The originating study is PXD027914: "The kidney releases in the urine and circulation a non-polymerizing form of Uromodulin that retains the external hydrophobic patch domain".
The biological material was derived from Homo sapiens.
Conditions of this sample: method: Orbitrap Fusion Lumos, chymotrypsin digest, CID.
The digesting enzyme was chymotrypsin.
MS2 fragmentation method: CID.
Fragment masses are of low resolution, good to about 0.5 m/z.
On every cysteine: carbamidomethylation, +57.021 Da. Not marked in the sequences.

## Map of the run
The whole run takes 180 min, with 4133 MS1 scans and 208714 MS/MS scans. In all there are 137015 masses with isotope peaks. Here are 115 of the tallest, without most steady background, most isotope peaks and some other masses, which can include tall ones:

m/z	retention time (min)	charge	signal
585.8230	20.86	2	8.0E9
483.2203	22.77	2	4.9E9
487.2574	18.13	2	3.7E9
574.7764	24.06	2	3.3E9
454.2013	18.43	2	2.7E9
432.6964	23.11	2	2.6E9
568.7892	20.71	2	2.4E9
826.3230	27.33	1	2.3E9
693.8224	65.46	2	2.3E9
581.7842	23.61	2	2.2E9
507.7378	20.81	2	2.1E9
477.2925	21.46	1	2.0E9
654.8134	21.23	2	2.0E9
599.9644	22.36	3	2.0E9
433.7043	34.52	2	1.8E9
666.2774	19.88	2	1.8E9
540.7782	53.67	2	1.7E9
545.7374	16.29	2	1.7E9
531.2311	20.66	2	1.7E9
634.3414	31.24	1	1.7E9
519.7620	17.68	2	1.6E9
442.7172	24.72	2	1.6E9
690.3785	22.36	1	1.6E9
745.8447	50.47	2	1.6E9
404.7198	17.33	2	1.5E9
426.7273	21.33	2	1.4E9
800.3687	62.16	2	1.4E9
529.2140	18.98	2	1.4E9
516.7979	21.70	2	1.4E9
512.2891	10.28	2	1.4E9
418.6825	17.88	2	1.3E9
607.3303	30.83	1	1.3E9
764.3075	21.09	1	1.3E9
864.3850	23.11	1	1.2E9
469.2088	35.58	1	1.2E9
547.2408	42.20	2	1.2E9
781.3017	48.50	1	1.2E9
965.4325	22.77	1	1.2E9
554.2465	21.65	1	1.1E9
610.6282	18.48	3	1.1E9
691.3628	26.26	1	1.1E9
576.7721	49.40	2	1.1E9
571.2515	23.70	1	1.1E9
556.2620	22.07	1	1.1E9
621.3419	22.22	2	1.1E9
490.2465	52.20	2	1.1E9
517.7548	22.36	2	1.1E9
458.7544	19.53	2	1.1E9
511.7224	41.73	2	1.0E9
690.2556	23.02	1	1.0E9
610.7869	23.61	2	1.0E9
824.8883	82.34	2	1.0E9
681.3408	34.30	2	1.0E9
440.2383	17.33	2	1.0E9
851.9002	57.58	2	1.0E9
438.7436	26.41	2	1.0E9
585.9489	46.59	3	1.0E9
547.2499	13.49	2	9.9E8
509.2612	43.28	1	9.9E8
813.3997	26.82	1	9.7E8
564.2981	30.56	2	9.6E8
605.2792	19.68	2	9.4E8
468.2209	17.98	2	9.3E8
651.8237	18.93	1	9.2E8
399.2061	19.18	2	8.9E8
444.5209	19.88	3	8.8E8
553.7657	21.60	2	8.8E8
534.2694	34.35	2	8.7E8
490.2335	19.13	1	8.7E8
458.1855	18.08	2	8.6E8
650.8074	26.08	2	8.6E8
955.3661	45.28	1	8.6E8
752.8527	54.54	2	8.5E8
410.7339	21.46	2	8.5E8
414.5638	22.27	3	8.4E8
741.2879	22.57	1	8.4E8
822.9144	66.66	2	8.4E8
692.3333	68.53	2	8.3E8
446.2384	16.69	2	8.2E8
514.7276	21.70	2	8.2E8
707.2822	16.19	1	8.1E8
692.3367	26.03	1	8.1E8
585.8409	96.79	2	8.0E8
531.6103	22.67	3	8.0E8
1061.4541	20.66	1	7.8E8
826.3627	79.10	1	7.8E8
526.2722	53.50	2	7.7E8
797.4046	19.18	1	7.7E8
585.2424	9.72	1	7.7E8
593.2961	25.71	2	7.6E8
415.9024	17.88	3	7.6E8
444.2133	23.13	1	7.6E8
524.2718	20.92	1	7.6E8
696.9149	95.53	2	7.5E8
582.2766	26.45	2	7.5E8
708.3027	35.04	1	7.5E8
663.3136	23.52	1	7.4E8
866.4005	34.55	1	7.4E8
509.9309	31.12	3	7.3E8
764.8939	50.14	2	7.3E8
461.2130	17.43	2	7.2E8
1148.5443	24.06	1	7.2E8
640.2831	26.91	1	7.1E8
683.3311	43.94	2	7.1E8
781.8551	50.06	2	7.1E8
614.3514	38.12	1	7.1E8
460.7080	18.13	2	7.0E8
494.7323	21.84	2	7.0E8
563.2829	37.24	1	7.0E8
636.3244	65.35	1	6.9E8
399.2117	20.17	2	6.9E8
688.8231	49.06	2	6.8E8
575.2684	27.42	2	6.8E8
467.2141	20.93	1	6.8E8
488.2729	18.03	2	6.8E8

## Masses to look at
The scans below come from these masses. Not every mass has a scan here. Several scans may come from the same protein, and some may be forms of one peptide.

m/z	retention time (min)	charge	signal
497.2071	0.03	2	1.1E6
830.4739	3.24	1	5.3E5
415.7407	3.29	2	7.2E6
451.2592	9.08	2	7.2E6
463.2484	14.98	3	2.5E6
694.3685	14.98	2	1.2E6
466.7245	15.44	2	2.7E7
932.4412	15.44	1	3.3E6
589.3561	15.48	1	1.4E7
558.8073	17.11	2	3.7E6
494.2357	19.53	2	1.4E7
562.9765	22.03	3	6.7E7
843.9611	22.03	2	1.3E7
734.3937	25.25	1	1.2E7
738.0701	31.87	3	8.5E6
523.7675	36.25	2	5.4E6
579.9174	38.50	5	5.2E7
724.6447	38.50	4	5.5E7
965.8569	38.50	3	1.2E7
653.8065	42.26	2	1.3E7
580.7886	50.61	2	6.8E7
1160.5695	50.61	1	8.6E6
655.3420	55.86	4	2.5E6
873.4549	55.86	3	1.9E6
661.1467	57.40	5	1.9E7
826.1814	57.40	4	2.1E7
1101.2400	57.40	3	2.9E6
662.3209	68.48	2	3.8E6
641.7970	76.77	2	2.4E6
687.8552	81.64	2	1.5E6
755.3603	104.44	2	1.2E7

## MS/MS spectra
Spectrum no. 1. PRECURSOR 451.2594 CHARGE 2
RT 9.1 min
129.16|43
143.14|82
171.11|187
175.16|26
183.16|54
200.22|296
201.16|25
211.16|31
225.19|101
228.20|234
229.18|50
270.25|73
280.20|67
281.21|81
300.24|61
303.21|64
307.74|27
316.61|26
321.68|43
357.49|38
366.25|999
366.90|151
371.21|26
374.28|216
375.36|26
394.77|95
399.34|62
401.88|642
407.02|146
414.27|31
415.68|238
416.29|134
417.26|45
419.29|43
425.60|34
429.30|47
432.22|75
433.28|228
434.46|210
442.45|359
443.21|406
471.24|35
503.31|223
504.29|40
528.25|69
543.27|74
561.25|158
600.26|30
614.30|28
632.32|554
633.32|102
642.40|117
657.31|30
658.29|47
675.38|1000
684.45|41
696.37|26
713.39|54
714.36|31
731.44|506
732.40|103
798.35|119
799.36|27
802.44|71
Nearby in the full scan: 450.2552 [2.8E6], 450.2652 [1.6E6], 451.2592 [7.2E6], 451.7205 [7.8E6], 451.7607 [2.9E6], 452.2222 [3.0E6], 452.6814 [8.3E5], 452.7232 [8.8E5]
Peptide: VAVEERKA
Probability correct: 0.99
Other contenders: -
Protein: Polymeric immunoglobulin receptor (PIGR, P01833)
Labelled peaks:
- 374.28: y3
- 503.31: y4
- 632.32: y5
- 731.44: y6
- 366.25: y6^2
- 802.44: y7
- 401.88: y7^2
- 171.11: b2
- 270.25: b3
- 399.34: b4
- 528.25: b5
- 684.45: b6
- 200.22: y2-18
- 614.30: y5-18
- 713.39: y6-18
- 143.14: a2
- 371.21: a4
- 442.45: parent-18^2
- 443.21: parent-17^2
- 375.36: y3 iso1
- 504.29: y4 iso1
- 633.32: y5 iso1
- 732.40: y6 iso1

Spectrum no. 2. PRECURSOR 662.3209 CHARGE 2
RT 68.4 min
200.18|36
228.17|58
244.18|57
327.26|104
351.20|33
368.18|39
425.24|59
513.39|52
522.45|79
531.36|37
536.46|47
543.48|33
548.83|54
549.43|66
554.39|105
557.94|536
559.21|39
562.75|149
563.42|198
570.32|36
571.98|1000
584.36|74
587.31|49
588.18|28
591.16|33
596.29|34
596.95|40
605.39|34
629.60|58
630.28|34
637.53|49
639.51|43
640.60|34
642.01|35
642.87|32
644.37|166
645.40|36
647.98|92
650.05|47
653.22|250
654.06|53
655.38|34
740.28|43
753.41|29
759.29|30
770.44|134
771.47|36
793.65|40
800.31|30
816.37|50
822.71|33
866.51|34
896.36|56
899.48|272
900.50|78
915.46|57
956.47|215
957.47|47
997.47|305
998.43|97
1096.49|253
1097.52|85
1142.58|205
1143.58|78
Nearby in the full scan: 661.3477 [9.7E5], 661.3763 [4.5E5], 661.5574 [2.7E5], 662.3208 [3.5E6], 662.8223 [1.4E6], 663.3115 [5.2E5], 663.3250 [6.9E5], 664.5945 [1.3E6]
Peptide: NLVTRADEGWY
Probability correct: 0.99
Other contenders: -
Protein: Polymeric immunoglobulin receptor (PIGR, P01833)
Labelled peaks:
- 368.18: y2
- 425.24: y3
- 554.39: y4
- 740.28: y6
- 896.36: y7
- 997.47: y8
- 1096.49: y9
- 548.83: y9^2
- 605.39: y10^2
- 228.17: b2
- 327.26: b3
- 584.36: b5
- 655.38: b6
- 770.44: b7
- 899.48: b8
- 956.47: b9
- 1142.58: b10
- 571.98: b10^2
- 753.41: b7-17
- 562.75: b10-18^2
- 200.18: a2
- 653.22: parent-18^2
- 771.47: b7 iso1
- 900.50: b8 iso1
- 957.47: b9 iso1
- 998.43: y8 iso1
- 1097.52: y9 iso1
- 1143.58: b10 iso1

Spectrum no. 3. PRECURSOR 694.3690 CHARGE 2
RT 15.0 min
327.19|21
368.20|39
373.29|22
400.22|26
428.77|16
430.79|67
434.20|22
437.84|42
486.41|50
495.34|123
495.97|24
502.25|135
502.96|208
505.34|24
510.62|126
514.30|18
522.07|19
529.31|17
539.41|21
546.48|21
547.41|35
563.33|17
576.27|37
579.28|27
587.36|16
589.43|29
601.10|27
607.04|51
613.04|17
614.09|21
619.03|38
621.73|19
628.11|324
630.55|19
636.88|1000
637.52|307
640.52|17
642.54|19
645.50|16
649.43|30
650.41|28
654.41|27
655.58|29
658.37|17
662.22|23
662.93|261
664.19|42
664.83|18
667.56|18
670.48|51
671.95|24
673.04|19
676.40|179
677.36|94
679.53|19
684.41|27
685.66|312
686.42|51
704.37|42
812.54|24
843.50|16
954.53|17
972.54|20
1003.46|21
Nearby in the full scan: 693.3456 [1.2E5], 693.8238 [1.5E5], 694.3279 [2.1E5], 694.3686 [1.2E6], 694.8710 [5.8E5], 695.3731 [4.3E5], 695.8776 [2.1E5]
Peptide: VAVEERKAAGSRD
Probability correct: 0.99
Other contenders: -
Protein: Polymeric immunoglobulin receptor (PIGR, P01833)
Labelled peaks:
- 434.20: y4
- 505.34: y5
- 576.27: y6
- 704.37: y7
- 430.79: y8^2
- 495.34: y9^2
- 684.41: b6
- 812.54: b7
- 628.11: b12^2
- 685.66: parent-18^2

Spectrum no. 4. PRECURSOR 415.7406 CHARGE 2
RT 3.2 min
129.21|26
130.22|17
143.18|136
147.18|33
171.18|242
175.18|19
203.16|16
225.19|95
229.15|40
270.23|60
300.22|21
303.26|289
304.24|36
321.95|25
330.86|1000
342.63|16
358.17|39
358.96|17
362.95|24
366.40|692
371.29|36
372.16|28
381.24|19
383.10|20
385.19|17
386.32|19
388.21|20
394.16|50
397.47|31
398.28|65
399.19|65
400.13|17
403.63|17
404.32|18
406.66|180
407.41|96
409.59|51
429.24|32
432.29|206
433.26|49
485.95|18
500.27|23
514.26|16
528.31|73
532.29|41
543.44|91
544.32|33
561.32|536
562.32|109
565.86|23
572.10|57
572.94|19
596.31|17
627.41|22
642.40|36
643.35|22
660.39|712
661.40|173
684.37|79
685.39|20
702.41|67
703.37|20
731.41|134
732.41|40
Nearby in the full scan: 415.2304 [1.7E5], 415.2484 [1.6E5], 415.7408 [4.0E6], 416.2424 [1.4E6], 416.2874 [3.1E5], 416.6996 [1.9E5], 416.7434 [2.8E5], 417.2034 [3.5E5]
Compared with scan 1, the neutral mass is about 71.04 Da lighter. Shared peaks include that scan's b2, b3, b4, b5 and b6. Moved by the same mass, divided by the ion's charge: that scan's y3 to 303.26 (y2 here), y4 to 432.29 (y3 here), y5 to 561.32 (y4 here), y6 to 660.39 (y5 here), y6^2 to 330.86 (y5^2 here).
Peptide: VAVEERK
Probability correct: 0.99
Other contenders: -
Protein: Polymeric immunoglobulin receptor (PIGR, P01833)
Labelled peaks:
- 147.18: y1
- 303.26: y2
- 432.29: y3
- 561.32: y4
- 660.39: y5
- 330.86: y5^2
- 731.41: y6
- 366.40: y6^2
- 171.18: b2
- 270.23: b3
- 399.19: b4
- 528.31: b5
- 684.37: b6
- 129.21: y1-18
- 642.40: y5-18
- 143.18: a2
- 371.29: a4
- 500.27: a5
- 406.66: parent-18^2
- 400.13: b4 iso1
- 433.26: y3 iso1
- 562.32: y4 iso1
- 661.40: y5 iso1
- 685.39: b6 iso1
- 732.41: y6 iso1

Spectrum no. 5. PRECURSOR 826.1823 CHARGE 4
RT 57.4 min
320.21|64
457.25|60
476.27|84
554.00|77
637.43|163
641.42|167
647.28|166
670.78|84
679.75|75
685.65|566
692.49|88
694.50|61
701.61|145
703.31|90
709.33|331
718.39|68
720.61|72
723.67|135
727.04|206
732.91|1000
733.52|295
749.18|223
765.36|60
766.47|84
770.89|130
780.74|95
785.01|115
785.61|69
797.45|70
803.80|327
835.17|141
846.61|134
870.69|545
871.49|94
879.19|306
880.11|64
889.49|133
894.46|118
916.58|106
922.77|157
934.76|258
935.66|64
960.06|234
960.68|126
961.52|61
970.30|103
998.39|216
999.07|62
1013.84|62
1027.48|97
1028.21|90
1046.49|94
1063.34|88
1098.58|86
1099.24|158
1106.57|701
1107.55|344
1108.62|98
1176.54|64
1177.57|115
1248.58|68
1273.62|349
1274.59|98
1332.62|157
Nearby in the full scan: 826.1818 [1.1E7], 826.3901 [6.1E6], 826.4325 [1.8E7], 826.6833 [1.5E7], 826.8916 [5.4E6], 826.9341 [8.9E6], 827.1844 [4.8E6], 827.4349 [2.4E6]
Peptide: VAVEERKAAGSRDVSLAKADAAPDEKVLDSGF
Probability correct: 0.90
Other contenders: -
Protein: Polymeric immunoglobulin receptor (PIGR, P01833)
Labelled peaks:
- 637.43: y6
- 765.36: y7
- 894.46: y8
- 1106.57: y10
- 554.00: y10^2
- 1177.57: y11
- 1248.58: y12
- 835.17: b16^2
- 870.69: b17^2
- 934.76: b18^2
- 970.30: b19^2
- 647.28: b19^3
- 1063.34: b21^2
- 709.33: b21^3
- 732.91: b22^3
- 803.80: b24^3
- 846.61: b25^3
- 889.49: b26^3
- 960.06: b28^3
- 998.39: b29^3
- 1046.49: b31^3
- 685.65: b13^2 or b20^3
- 1027.48: b20^2 or b30^3
- 1098.58: b11 or b22^2
- 1107.55: y10 iso1

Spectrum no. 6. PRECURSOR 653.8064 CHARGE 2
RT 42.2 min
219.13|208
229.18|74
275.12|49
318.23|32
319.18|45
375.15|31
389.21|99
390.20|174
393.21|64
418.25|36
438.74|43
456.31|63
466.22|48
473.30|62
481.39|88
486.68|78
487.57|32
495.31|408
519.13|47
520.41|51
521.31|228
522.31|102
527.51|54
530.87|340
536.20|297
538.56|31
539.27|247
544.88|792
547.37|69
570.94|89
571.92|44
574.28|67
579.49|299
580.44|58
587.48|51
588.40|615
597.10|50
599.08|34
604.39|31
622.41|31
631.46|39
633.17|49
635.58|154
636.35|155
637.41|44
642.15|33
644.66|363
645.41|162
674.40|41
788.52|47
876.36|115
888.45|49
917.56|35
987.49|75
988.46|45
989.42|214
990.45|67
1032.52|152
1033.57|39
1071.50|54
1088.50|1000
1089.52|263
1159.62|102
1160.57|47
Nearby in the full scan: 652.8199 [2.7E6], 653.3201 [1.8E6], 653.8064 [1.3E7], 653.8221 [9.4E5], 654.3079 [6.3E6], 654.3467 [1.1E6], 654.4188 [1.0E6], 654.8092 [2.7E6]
Peptide: NCDENSRLVSL
Probability correct: 0.99
Other contenders: -
Protein: Polymeric immunoglobulin receptor (PIGR, P01833)
Labelled peaks:
- 219.13: y2
- 318.23: y3
- 587.48: y5
- 674.40: y6
- 788.52: y7
- 917.56: y8
- 1032.52: y9
- 275.12: b2
- 390.20: b3
- 519.13: b4
- 633.17: b5
- 876.36: b7
- 989.42: b8
- 495.31: b8^2
- 1088.50: b9
- 544.88: b9^2
- 588.40: b10^2
- 1071.50: b9-17
- 644.66: parent-18^2
- 990.45: b8 iso1
- 1033.57: y9 iso1
- 1089.52: b9 iso1

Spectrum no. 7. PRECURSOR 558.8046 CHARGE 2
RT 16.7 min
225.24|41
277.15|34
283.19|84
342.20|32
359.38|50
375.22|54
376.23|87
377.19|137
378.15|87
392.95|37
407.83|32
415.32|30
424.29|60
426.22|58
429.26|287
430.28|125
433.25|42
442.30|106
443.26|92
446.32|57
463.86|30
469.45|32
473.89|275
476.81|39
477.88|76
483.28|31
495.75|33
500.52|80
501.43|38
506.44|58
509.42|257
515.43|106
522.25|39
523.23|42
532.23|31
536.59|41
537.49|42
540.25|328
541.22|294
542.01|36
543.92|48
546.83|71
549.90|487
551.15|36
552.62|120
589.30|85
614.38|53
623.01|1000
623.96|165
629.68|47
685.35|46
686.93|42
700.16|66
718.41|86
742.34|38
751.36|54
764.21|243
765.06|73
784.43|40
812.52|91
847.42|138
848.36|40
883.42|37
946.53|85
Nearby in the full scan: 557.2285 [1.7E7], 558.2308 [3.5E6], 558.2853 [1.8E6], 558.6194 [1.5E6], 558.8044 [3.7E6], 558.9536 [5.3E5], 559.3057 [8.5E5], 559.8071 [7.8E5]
Relative to scan 1, the neutral mass is about 215.09 Da heavier. Shifted by that mass, divided by the ion's charge: that scan's y3 to 589.30 (y6 here), y4 to 718.41 (y7 here), y5 to 847.42 (y8 here), y6 to 946.53 (y9 here), y6^2 to 473.89 (y9^2 here).
Peptide: VAVEERKAAGS
Probability correct: 0.99
Other contenders: -
Protein: Polymeric immunoglobulin receptor (PIGR, P01833)
Labelled peaks:
- 433.25: y5
- 589.30: y6
- 718.41: y7
- 847.42: y8
- 946.53: y9
- 473.89: y9^2
- 509.42: y10^2
- 812.52: b7
- 883.42: b8
- 442.30: b8^2
- 549.90: parent-18^2
- 848.36: y8 iso1

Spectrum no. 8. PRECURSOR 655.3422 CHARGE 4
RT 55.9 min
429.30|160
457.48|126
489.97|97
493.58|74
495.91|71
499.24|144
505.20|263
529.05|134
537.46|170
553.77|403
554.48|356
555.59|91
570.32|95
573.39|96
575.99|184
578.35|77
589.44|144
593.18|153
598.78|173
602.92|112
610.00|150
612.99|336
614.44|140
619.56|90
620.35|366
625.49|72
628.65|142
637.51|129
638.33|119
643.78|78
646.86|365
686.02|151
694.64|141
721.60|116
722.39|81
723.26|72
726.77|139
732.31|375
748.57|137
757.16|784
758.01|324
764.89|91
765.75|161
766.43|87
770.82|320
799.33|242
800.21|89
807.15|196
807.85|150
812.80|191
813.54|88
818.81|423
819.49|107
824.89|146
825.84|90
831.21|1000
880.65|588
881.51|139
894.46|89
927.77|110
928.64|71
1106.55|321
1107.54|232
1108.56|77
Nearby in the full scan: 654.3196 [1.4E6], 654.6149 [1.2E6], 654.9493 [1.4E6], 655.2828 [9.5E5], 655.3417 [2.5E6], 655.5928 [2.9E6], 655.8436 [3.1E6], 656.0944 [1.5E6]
Compared with scan 5, this peptide measures about 683.36 Da lighter. Recurring here: that scan's y6, y8, y10 and y10^2. Moved by the same mass, divided by the ion's charge: scan 5's b16^2 to 493.58 (b10^2 here), b17^2 to 529.05 (b11^2 here), b19^2 to 628.65 (b13^2 here), b21^2 to 721.60 (b15^2 here), b28^3 to 732.31 (b22^3 here).
Peptide: KAAGSRDVSLAKADAAPDEKVLDSGF
Probability correct: 0.99
Other contenders: -
Protein: Polymeric immunoglobulin receptor (PIGR, P01833)
Labelled peaks:
- 637.51: y6
- 894.46: y8
- 1106.55: y10
- 553.77: y10^2
- 589.44: y11^2
- 831.21: y25^3
- 493.58: b10^2
- 529.05: b11^2
- 628.65: b13^2
- 686.02: b14^2
- 721.60: b15^2
- 757.16: b16^2
- 927.77: b19^2
- 732.31: b22^3
- 770.82: b23^3
- 818.81: b25^3
- 505.20: b16^3 or y9^2
- 1107.54: y10 iso1

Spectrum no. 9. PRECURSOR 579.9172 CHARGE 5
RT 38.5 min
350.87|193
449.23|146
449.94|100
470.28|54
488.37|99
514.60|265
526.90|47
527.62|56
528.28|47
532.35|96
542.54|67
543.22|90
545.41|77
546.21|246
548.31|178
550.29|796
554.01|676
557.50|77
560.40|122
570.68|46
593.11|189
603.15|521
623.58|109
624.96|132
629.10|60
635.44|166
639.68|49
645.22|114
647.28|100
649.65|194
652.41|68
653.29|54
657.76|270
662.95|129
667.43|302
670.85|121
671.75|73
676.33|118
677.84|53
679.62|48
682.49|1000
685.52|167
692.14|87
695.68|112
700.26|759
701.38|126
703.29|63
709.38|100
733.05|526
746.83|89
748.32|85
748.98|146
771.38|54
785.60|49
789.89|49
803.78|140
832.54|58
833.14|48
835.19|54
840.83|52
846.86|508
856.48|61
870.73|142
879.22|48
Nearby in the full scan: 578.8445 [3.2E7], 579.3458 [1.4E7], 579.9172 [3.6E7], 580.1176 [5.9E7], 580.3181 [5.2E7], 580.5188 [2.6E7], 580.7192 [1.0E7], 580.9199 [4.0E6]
Relative to scan 5, the neutral mass is about 406.15 Da lighter. Shared peaks include scan 5's b16^2, b17^2, b22^3 and b25^3. Moved by the same mass, divided by the ion's charge: scan 5's y8 to 488.37 (y4 here), y10 to 700.26 (y6 here), y10^2 to 350.87 (y6^2 here), y11 to 771.38 (y7 here).
Peptide: VAVEERKAAGSRDVSLAKADAAPDEKVL
Probability correct: 0.99
Other contenders: -
Protein: Polymeric immunoglobulin receptor (PIGR, P01833)
Labelled peaks:
- 488.37: y4
- 603.15: y5
- 700.26: y6
- 350.87: y6^2
- 771.38: y7
- 528.28: b5
- 550.29: b11^2
- 835.19: b16^2
- 870.73: b17^2
- 733.05: b22^3
- 846.86: b25^3
- 667.43: b6-17
- 685.52: b13^2 or b20^3
- 701.38: y6 iso1

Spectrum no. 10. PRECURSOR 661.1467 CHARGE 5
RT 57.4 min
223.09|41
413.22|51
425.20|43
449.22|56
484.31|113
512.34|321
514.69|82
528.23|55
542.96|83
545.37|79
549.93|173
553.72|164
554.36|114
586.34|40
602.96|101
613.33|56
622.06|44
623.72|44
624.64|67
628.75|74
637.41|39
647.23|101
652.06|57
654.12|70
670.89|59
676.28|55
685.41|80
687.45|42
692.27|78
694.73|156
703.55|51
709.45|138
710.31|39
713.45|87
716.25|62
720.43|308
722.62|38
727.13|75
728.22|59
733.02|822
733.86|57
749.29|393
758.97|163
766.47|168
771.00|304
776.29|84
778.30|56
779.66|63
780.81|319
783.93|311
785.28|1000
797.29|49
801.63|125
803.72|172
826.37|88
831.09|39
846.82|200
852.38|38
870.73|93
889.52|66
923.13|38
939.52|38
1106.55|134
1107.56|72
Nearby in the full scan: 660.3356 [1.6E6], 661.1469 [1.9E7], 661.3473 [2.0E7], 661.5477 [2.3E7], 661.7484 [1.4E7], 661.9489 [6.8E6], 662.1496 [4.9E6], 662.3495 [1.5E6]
The same neutral mass as scan 5, in a different charge state and at about the same time. The peaks in common include scan 5's b17^2, b19^3, b22^3, b24^3, b25^3, y6, y10 and y10^2.
Peptide: VAVEERKAAGSRDVSLAKADAAPDEKVLDSGF
Probability correct: 0.99
Other contenders: -
Protein: Polymeric immunoglobulin receptor (PIGR, P01833)
Labelled peaks:
- 223.09: y2
- 425.20: y4
- 637.41: y6
- 1106.55: y10
- 553.72: y10^2
- 528.23: b5
- 549.93: b11^2
- 870.73: b17^2
- 647.23: b19^3
- 733.02: b22^3
- 803.72: b24^3
- 846.82: b25^3
- 685.41: b13^2 or b20^3
- 826.37: b16-18^2 or b16-17^2
- 1107.56: y10 iso1

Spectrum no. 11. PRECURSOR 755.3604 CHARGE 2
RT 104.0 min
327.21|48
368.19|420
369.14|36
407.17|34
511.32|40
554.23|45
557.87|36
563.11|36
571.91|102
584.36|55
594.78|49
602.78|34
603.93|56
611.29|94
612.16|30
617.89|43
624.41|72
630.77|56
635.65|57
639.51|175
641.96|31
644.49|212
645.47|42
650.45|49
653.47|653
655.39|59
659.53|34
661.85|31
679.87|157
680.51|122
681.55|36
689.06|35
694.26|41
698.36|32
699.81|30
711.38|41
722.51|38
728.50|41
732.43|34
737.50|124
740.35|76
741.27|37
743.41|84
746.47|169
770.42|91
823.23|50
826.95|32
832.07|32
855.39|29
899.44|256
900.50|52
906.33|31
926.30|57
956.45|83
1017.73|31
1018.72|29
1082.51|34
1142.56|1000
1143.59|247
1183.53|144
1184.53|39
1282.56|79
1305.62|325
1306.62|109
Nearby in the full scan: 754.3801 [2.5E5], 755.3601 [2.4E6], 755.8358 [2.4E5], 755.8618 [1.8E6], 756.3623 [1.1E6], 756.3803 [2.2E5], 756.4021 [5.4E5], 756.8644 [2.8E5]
Against scan 2, this peptide measures about 186.08 Da heavier. Recurring here: scan 2's b3, b5, b6, b7, b8, b9, b10 and b10^2. Moved by the same mass: that scan's y2 to 554.23 (y3 here), y3 to 611.29 (y4 here), y4 to 740.35 (y5 here), y6 to 926.30 (y7 here), y7 to 1082.51 (y8 here).
Peptide: NLVTRADEGWYW
Probability correct: 0.99
Other contenders: -
Protein: Polymeric immunoglobulin receptor (PIGR, P01833)
Labelled peaks:
- 368.19: y2
- 554.23: y3
- 611.29: y4
- 740.35: y5
- 855.39: y6
- 926.30: y7
- 1082.51: y8
- 1183.53: y9
- 1282.56: y10
- 641.96: y10^2
- 698.36: y11^2
- 327.21: b3
- 584.36: b5
- 655.39: b6
- 770.42: b7
- 899.44: b8
- 956.45: b9
- 1142.56: b10
- 571.91: b10^2
- 1305.62: b11
- 653.47: b11^2
- 644.49: b11-18^2
- 746.47: parent-18^2
- 369.14: y2 iso1
- 612.16: y4 iso1
- 741.27: y5 iso1
- 900.50: b8 iso1
- 1143.59: b10 iso1
- 1184.53: y9 iso1
- 1306.62: b11 iso1

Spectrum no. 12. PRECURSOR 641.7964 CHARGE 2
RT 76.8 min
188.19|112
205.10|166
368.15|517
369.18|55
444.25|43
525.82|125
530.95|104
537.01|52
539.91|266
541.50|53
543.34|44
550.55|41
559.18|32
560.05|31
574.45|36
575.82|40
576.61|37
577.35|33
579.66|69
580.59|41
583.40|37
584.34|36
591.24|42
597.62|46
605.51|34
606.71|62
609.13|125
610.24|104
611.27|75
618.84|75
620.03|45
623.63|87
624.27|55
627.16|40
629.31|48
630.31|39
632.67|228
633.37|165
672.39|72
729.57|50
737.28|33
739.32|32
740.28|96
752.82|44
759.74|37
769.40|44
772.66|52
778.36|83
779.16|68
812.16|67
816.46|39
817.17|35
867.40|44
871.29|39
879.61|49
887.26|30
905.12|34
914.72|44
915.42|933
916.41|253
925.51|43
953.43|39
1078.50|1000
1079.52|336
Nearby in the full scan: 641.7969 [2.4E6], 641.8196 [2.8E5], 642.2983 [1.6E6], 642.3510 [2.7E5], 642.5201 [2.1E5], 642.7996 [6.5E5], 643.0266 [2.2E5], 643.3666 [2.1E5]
Against scan 11, this peptide measures about 227.13 Da lighter. Recurring here: scan 11's y2, y4 and y5. Shifted by that mass, divided by the ion's charge: scan 11's b7 to 543.34 (b5 here), b8 to 672.39 (b6 here), b10 to 915.42 (b8 here), b11 to 1078.50 (b9 here), b11^2 to 539.91 (b9^2 here).
Peptide: VTRADEGWYW
Probability correct: 0.99
Other contenders: -
Protein: Polymeric immunoglobulin receptor (PIGR, P01833)
Labelled peaks:
- 205.10: y1
- 368.15: y2
- 611.27: y4
- 740.28: y5
- 543.34: b5
- 672.39: b6
- 915.42: b8
- 1078.50: b9
- 539.91: b9^2
- 632.67: parent-18^2
- 369.18: y2 iso1
- 916.41: b8 iso1
- 1079.52: b9 iso1

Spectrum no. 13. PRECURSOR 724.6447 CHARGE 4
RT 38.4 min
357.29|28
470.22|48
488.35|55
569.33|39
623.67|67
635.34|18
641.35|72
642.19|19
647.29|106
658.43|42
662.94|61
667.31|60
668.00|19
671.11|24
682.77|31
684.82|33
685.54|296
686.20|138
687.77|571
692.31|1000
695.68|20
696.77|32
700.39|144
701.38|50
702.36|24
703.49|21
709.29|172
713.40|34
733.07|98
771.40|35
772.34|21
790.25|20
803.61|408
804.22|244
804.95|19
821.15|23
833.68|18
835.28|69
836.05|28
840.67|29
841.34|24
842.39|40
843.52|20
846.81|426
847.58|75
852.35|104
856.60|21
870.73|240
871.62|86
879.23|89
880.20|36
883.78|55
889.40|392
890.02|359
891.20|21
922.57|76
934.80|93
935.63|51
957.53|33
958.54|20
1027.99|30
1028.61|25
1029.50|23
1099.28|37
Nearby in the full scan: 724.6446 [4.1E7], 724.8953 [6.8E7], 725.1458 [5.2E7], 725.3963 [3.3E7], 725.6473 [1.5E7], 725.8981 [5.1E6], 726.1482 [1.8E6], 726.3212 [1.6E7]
Same neutral mass as scan 9, in a different charge state and at about the same time. Shared peaks include that scan's b17^2, b22^3, b25^3, y4, y6 and y7.
Peptide: VAVEERKAAGSRDVSLAKADAAPDEKVL
Probability correct: 0.99
Other contenders: -
Protein: Polymeric immunoglobulin receptor (PIGR, P01833)
Labelled peaks:
- 488.35: y4
- 700.39: y6
- 771.40: y7
- 842.39: y8
- 957.53: y9
- 1028.61: y10
- 870.73: b17^2
- 934.80: b18^2
- 647.29: b19^3
- 709.29: b21^3
- 733.07: b22^3
- 803.61: b24^3
- 846.81: b25^3
- 889.40: b26^3
- 667.31: b6-17
- 685.54: b13^2 or b20^3
- 701.38: y6 iso1
- 772.34: y7 iso1
- 843.52: y8 iso1
- 958.54: y9 iso1

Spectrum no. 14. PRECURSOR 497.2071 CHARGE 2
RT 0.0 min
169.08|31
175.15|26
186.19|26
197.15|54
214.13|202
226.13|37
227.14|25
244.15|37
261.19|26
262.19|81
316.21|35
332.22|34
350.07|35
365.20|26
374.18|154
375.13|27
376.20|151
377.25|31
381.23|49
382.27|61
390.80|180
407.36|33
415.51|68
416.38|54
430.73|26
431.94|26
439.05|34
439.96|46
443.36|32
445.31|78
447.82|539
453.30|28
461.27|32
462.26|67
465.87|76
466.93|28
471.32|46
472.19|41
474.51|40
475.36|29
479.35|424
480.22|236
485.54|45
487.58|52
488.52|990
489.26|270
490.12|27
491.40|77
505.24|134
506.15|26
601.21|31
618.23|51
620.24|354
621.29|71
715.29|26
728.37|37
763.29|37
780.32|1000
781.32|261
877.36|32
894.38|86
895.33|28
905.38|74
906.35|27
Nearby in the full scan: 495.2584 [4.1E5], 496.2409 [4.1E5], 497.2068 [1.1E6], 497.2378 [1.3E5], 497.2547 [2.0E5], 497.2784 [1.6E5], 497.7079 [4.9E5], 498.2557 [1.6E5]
Peptide: VNCDENSR
Probability correct: 0.99
Other contenders: -
Protein: Polymeric immunoglobulin receptor (PIGR, P01833)
Labelled peaks:
- 175.15: y1
- 262.19: y2
- 376.20: y3
- 505.24: y4
- 620.24: y5
- 780.32: y6
- 390.80: y6^2
- 894.38: y7
- 447.82: y7^2
- 214.13: b2
- 374.18: b3
- 489.26: b4
- 618.23: b5
- 763.29: y6-17
- 877.36: y7-17
- 197.15: b2-17
- 601.21: b5-17
- 715.29: b6-17
- 186.19: a2
- 488.52: parent-18^2
- 375.13: b3 iso1
- 377.25: y3 iso1
- 490.12: b4 iso1
- 506.15: y4 iso1
- 621.29: y5 iso1
- 781.32: y6 iso1
- 895.33: y7 iso1

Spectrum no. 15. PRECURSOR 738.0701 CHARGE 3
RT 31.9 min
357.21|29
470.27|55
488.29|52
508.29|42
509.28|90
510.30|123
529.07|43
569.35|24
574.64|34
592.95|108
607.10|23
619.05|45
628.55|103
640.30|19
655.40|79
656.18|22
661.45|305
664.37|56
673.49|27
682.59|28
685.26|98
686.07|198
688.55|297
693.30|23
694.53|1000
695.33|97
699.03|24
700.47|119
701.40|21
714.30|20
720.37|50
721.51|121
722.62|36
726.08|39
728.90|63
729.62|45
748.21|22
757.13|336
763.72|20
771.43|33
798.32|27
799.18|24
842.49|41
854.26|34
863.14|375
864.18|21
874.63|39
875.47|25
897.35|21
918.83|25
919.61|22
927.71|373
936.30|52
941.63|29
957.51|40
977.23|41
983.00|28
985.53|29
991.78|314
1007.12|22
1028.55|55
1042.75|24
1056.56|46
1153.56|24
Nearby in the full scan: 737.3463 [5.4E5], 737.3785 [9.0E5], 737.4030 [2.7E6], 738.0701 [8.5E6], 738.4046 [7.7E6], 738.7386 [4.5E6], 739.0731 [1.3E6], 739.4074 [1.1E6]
Against scan 8, this peptide measures about 406.15 Da lighter. Recurring here: that scan's b13^2, b14^2, b15^2, b16^2 and b19^2. Moved by the same mass: that scan's y8 to 488.29 (y4 here), y10 to 700.47 (y6 here).
Peptide: KAAGSRDVSLAKADAAPDEKVL
Probability correct: 0.99
Other contenders: -
Protein: Polymeric immunoglobulin receptor (PIGR, P01833)
Labelled peaks:
- 488.29: y4
- 700.47: y6
- 771.43: y7
- 842.49: y8
- 957.51: y9
- 1028.55: y10
- 1007.12: y20^2
- 985.53: b10
- 1056.56: b11
- 592.95: b12^2
- 628.55: b13^2
- 686.07: b14^2
- 721.51: b15^2
- 757.13: b16^2
- 863.14: b18^2
- 927.71: b19^2
- 991.78: b20^2
- 661.45: b20^3
- 694.53: b21^3
- 701.40: y6 iso1

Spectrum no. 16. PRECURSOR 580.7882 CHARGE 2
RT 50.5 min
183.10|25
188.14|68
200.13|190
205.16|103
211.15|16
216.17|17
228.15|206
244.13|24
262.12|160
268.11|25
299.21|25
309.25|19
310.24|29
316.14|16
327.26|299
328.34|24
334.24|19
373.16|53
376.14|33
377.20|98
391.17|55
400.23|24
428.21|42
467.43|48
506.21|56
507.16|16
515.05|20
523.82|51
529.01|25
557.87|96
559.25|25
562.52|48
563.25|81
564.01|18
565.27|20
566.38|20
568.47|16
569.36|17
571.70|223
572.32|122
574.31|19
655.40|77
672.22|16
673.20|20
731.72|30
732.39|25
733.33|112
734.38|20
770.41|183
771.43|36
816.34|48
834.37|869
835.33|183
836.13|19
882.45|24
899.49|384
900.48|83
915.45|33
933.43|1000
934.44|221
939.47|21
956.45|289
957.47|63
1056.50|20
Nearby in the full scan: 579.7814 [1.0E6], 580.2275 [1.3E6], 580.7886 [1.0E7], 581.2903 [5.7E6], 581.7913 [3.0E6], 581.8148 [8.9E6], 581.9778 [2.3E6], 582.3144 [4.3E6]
Compared with scan 2, this peptide measures about 163.07 Da lighter. The peaks in common include scan 2's b2, b3, b6, b7, b8 and b9. Shifted by that mass: that scan's y2 to 205.16 (y1 here), y3 to 262.12 (y2 here), y4 to 391.17 (y3 here), y7 to 733.33 (y6 here), y8 to 834.37 (y7 here).
Peptide: NLVTRADEGW
Probability correct: 0.99
Other contenders: -
Protein: Polymeric immunoglobulin receptor (PIGR, P01833)
Labelled peaks:
- 205.16: y1
- 262.12: y2
- 391.17: y3
- 506.21: y4
- 733.33: y6
- 834.37: y7
- 933.43: y8
- 467.43: y8^2
- 523.82: y9^2
- 228.15: b2
- 327.26: b3
- 428.21: b4
- 655.40: b6
- 770.41: b7
- 899.49: b8
- 956.45: b9
- 244.13: y2-18
- 373.16: y3-18
- 559.25: y5-18
- 816.34: y7-18
- 915.45: y8-18
- 211.15: b2-17
- 310.24: b3-17
- 882.45: b8-17
- 939.47: b9-17
- 200.13: a2
- 299.21: a3
- 400.23: a4
- 571.70: parent-18^2
- 507.16: y4 iso1
- 734.38: y6 iso1
- 771.43: b7 iso1
- 835.33: y7 iso1
- 900.48: b8 iso1
- 934.44: y8 iso1
- 957.47: b9 iso1

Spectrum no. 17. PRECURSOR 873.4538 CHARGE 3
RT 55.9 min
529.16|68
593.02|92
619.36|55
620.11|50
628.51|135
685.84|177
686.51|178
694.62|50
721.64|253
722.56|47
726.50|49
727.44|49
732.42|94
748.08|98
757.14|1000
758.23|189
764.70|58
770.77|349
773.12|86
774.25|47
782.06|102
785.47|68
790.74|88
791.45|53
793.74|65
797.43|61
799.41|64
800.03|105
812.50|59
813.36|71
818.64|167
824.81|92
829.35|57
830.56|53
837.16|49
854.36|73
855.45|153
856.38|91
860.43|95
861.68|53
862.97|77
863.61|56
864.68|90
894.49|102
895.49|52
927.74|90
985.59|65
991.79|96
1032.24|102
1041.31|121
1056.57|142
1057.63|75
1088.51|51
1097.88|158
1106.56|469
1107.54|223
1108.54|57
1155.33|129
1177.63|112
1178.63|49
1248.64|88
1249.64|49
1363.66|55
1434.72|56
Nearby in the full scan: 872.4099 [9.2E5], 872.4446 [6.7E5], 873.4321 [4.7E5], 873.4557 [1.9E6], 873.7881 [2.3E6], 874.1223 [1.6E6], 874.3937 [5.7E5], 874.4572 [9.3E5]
The same neutral mass as scan 8, in a different charge state and at about the same time. Shared peaks include scan 8's b15^2, b16^2, b19^2, b22^3, b23^3, b25^3, y8 and y10.
Peptide: KAAGSRDVSLAKADAAPDEKVLDSGF
Probability correct: 0.99
Other contenders: -
Protein: Polymeric immunoglobulin receptor (PIGR, P01833)
Labelled peaks:
- 894.49: y8
- 1106.56: y10
- 1177.63: y11
- 1248.64: y12
- 1363.66: y13
- 1434.72: y14
- 782.06: y15^2
- 785.47: b8
- 985.59: b10
- 1056.57: b11
- 593.02: b12^2
- 628.51: b13^2
- 685.84: b14^2
- 721.64: b15^2
- 757.14: b16^2
- 862.97: b18^2
- 927.74: b19^2
- 991.79: b20^2
- 1041.31: b21^2
- 1097.88: b22^2
- 732.42: b22^3
- 1155.33: b23^2
- 770.77: b23^3
- 818.64: b25^3
- 1088.51: y10-18
- 773.12: y15-18^2
- 855.45: b9-17
- 748.08: b16-18^2
- 1032.24: b21-18^2
- 856.38: b9-17 iso1
- 895.49: y8 iso1
- 1057.63: b11 iso1
- 1107.54: y10 iso1
- 1178.63: y11 iso1
- 1249.64: y12 iso1

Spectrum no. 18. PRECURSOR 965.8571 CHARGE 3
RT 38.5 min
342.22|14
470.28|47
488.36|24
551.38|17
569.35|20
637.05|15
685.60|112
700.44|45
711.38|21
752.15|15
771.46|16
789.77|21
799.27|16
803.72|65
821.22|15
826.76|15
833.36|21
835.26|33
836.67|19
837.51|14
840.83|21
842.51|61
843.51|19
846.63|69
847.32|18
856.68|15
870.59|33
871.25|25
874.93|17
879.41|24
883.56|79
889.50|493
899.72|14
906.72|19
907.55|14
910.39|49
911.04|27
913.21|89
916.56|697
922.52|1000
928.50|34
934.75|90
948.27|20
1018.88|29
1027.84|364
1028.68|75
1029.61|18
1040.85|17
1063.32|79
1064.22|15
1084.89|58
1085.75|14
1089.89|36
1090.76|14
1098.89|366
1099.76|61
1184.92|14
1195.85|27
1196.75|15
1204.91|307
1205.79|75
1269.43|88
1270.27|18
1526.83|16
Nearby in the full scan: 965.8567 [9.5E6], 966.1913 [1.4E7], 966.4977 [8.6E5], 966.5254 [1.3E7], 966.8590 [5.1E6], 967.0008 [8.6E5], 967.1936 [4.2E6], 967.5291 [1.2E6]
Same neutral mass as scan 9, at another charge and at about the same time. The peaks in common include that scan's b16^2, b17^2, y4 and y6.
Peptide: VAVEERKAAGSRDVSLAKADAAPDEKVL
Probability correct: 0.99
Other contenders: -
Protein: Polymeric immunoglobulin receptor (PIGR, P01833)
Labelled peaks:
- 488.36: y4
- 700.44: y6
- 842.51: y8
- 883.56: b8
- 835.26: b16^2
- 870.59: b17^2
- 934.75: b18^2
- 1027.84: b20^2
- 1063.32: b21^2
- 1098.89: b22^2
- 1204.91: b24^2
- 1269.43: b25^2
- 889.50: b26^3
- 922.52: b27^3
- 1195.85: b24-18^2
- 685.60: b13^2 or b20^3
- 843.51: y8 iso1

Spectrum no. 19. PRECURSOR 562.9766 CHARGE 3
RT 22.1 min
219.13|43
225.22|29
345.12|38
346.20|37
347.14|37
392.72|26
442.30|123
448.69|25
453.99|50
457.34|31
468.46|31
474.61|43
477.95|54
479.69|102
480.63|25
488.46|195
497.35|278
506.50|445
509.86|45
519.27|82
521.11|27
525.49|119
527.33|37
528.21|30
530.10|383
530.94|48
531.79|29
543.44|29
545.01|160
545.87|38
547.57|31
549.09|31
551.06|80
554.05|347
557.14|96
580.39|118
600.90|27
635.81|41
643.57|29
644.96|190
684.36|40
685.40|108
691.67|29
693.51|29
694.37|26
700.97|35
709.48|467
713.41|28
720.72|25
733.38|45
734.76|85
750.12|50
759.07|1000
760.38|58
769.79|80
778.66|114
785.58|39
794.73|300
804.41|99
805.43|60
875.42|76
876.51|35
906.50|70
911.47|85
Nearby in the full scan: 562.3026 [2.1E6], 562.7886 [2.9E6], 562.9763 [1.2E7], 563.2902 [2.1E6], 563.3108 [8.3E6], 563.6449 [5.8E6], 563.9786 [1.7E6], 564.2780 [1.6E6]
Relative to scan 3, the neutral mass is about 299.18 Da heavier. Recurring here: scan 3's b6. Shifted by that mass, divided by the ion's charge: scan 3's y4 to 733.38 (y7 here), y5 to 804.41 (y8 here), y6 to 875.42 (y9 here), y8^2 to 580.39 (y11^2 here), y9^2 to 644.96 (y12^2 here).
Peptide: VAVEERKAAGSRDVSL
Probability correct: 0.99
Other contenders: -
Protein: Polymeric immunoglobulin receptor (PIGR, P01833)
Labelled peaks:
- 219.13: y2
- 733.38: y7
- 804.41: y8
- 875.42: y9
- 580.39: y11^2
- 644.96: y12^2
- 709.48: y13^2
- 759.07: y14^2
- 794.73: y15^2
- 530.10: y15^3
- 684.36: b6
- 442.30: b8^2
- 477.95: b9^2
- 685.40: b13^2
- 734.76: b14^2
- 778.66: b15^2
- 497.35: b10-18^2
- 506.50: b10^2 or y14^3
- 769.79: b15-18^2 or b15-17^2
- 557.14: parent-18^3
- 805.43: y8 iso1
- 876.51: y9 iso1

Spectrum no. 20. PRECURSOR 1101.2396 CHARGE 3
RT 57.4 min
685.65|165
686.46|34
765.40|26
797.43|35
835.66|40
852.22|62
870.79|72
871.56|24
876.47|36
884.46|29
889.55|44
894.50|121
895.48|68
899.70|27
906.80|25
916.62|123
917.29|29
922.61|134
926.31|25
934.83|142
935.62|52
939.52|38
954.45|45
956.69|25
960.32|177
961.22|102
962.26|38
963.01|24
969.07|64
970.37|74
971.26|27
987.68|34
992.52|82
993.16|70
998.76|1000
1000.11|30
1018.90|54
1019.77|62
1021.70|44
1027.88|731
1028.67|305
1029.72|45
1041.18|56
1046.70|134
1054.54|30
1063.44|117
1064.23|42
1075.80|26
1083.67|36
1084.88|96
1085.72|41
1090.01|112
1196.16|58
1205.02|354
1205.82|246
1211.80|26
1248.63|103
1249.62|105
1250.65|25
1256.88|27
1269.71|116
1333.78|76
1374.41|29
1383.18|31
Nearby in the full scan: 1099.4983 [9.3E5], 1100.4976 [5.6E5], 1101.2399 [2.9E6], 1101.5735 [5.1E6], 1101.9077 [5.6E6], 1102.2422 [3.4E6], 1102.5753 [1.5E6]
Same neutral mass as scan 5, at another charge and at about the same time. The peaks in common include scan 5's b18^2, b21^2, y7, y8 and y12.
Peptide: VAVEERKAAGSRDVSLAKADAAPDEKVLDSGF
Probability correct: 0.90
Other contenders: -
Protein: Polymeric immunoglobulin receptor (PIGR, P01833)
Labelled peaks:
- 765.40: y7
- 894.50: y8
- 1248.63: y12
- 954.45: b9
- 934.83: b18^2
- 1027.88: b20^2
- 1063.44: b21^2
- 1205.02: b24^2
- 922.61: b27^3
- 876.47: y8-18
- 685.65: b13^2 or b20^3
- 992.52: y9-17 or b29-18^3
- 1090.01: b22-18^2 or b22-17^2
- 895.48: y8 iso1

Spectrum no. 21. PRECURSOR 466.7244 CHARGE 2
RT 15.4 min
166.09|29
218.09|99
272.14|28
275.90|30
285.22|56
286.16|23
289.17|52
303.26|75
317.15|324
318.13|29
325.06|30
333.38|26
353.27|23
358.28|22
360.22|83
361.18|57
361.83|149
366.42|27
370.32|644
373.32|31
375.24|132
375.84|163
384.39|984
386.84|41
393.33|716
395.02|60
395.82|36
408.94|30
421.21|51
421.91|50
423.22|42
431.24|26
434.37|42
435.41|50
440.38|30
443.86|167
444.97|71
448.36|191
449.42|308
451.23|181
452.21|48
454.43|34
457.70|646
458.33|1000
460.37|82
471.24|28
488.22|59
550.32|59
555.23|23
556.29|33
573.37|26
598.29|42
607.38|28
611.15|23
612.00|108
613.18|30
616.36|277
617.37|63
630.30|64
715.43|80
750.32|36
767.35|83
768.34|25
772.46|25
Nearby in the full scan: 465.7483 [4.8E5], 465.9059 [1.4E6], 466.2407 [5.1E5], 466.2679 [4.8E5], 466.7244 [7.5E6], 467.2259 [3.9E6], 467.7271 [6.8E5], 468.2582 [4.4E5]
Peptide: CGVKQGHF
Probability correct: 0.99
Other contenders: -
Protein: Polymeric immunoglobulin receptor (PIGR, P01833)
Labelled peaks:
- 166.09: y1
- 303.26: y2
- 360.22: y3
- 488.22: y4
- 616.36: y5
- 715.43: y6
- 772.46: y7
- 218.09: b2
- 317.15: b3
- 573.37: b5
- 630.30: b6
- 767.35: b7
- 384.39: b7^2
- 471.24: y4-17
- 555.23: b5-18
- 556.29: b5-17
- 750.32: b7-17
- 289.17: a3
- 457.70: parent-18^2
- 617.37: y5 iso1
- 768.34: b7 iso1

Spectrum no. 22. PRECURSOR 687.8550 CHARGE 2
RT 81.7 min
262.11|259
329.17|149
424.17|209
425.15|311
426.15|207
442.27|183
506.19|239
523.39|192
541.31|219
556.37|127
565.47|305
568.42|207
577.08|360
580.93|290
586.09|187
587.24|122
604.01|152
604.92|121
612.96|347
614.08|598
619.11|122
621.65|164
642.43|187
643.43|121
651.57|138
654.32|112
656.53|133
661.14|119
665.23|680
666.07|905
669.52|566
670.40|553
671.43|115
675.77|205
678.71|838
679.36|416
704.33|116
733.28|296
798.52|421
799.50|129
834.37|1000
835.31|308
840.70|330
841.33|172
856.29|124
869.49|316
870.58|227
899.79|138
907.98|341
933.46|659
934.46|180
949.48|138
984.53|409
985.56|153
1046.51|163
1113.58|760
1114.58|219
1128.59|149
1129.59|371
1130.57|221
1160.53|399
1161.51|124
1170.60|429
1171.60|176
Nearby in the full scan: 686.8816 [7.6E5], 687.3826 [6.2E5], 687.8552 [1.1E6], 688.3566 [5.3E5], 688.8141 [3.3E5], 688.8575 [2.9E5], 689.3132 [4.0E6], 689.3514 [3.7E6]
Compared with scan 16, this peptide measures about 214.13 Da heavier. Shared peaks include scan 16's y2, y4, y6, y7 and y8. Shifted by that mass: that scan's b2 to 442.27 (b4 here), b3 to 541.31 (b5 here), b4 to 642.43 (b6 here), b6 to 869.49 (b8 here), b7 to 984.53 (b9 here).
Peptide: TLNLVTRADEGW
Probability correct: 0.99
Other contenders: -
Protein: Polymeric immunoglobulin receptor (PIGR, P01833)
Labelled peaks:
- 262.11: y2
- 506.19: y4
- 577.08: y5
- 733.28: y6
- 834.37: y7
- 933.46: y8
- 1046.51: y9
- 1160.53: y10
- 580.93: y10^2
- 329.17: b3
- 442.27: b4
- 541.31: b5
- 642.43: b6
- 798.52: b7
- 869.49: b8
- 984.53: b9
- 1113.58: b10
- 1170.60: b11
- 424.17: b4-18
- 425.15: b4-17
- 523.39: b5-18
- 678.71: parent-18^2
- 799.50: b7 iso1
- 835.31: y7 iso1
- 870.58: b8 iso1
- 934.46: y8 iso1
- 985.56: b9 iso1
- 1114.58: b10 iso1
- 1161.51: y10 iso1
- 1171.60: b11 iso1

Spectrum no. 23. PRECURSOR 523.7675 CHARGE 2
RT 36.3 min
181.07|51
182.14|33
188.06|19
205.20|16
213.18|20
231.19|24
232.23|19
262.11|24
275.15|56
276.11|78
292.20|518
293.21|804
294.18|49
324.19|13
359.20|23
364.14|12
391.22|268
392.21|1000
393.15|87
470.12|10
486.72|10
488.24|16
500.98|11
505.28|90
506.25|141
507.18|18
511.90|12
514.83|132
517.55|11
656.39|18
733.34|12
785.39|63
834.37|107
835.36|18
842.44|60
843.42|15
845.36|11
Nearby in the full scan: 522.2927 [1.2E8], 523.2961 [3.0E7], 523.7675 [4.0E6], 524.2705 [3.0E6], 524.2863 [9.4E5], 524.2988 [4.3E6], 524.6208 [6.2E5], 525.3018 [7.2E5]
Compared with scan 16, the neutral mass is about 114.04 Da lighter. Shared peaks include that scan's y2, y3, y4 and y7. Shifted by that mass: scan 16's b7 to 656.39 (b6 here), b8 to 785.39 (b7 here), b9 to 842.44 (b8 here).
Peptide: LVTRADEGW
Probability correct: 0.99
Other contenders: -
Protein: Polymeric immunoglobulin receptor (PIGR, P01833)
Labelled peaks:
- 262.11: y2
- 391.22: y3
- 506.25: y4
- 834.37: y7
- 656.39: b6
- 785.39: b7
- 842.44: b8
- 514.83: parent-18^2
- 507.18: y4 iso1
- 835.36: y7 iso1
- 843.42: b8 iso1

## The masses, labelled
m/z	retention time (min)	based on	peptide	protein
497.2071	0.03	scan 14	VNCDENSR	PIGR
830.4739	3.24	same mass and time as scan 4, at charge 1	VAVEERK	PIGR
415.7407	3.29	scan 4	VAVEERK	PIGR
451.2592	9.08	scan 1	VAVEERKA	PIGR
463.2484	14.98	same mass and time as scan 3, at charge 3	VAVEERKAAGSRD	PIGR
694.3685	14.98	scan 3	VAVEERKAAGSRD	PIGR
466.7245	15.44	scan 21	CGVKQGHF	PIGR
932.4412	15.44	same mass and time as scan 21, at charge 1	CGVKQGHF	PIGR
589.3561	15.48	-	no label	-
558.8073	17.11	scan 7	VAVEERKAAGS	PIGR
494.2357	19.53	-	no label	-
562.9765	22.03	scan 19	VAVEERKAAGSRDVSL	PIGR
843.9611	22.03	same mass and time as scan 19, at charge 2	VAVEERKAAGSRDVSL	PIGR
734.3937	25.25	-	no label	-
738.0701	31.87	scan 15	KAAGSRDVSLAKADAAPDEKVL	PIGR
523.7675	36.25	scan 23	LVTRADEGW	PIGR
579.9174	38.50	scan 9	VAVEERKAAGSRDVSLAKADAAPDEKVL	PIGR
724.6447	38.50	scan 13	VAVEERKAAGSRDVSLAKADAAPDEKVL	PIGR
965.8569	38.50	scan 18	VAVEERKAAGSRDVSLAKADAAPDEKVL	PIGR
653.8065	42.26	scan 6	NCDENSRLVSL	PIGR
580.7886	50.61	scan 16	NLVTRADEGW	PIGR
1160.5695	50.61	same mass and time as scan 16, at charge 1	NLVTRADEGW	PIGR
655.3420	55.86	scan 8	KAAGSRDVSLAKADAAPDEKVLDSGF	PIGR
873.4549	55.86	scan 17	KAAGSRDVSLAKADAAPDEKVLDSGF	PIGR
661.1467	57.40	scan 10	VAVEERKAAGSRDVSLAKADAAPDEKVLDSGF	PIGR
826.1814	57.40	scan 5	VAVEERKAAGSRDVSLAKADAAPDEKVLDSGF	PIGR
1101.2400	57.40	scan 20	VAVEERKAAGSRDVSLAKADAAPDEKVLDSGF	PIGR
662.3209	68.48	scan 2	NLVTRADEGWY	PIGR
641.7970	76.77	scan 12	VTRADEGWYW	PIGR
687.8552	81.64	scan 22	TLNLVTRADEGW	PIGR
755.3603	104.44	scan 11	NLVTRADEGWYW	PIGR

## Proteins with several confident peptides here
- Scans 1, 2, 3, 4, 5, 6, 7, 8, 9, 10, 11, 12, 13, 14, 15, 16, 17, 18, 19, 20, 21, 22 and 23: 18 peptides of Polymeric immunoglobulin receptor (PIGR, P01833). These scans cover residues 518-551 and 560-591 of its 764 residues.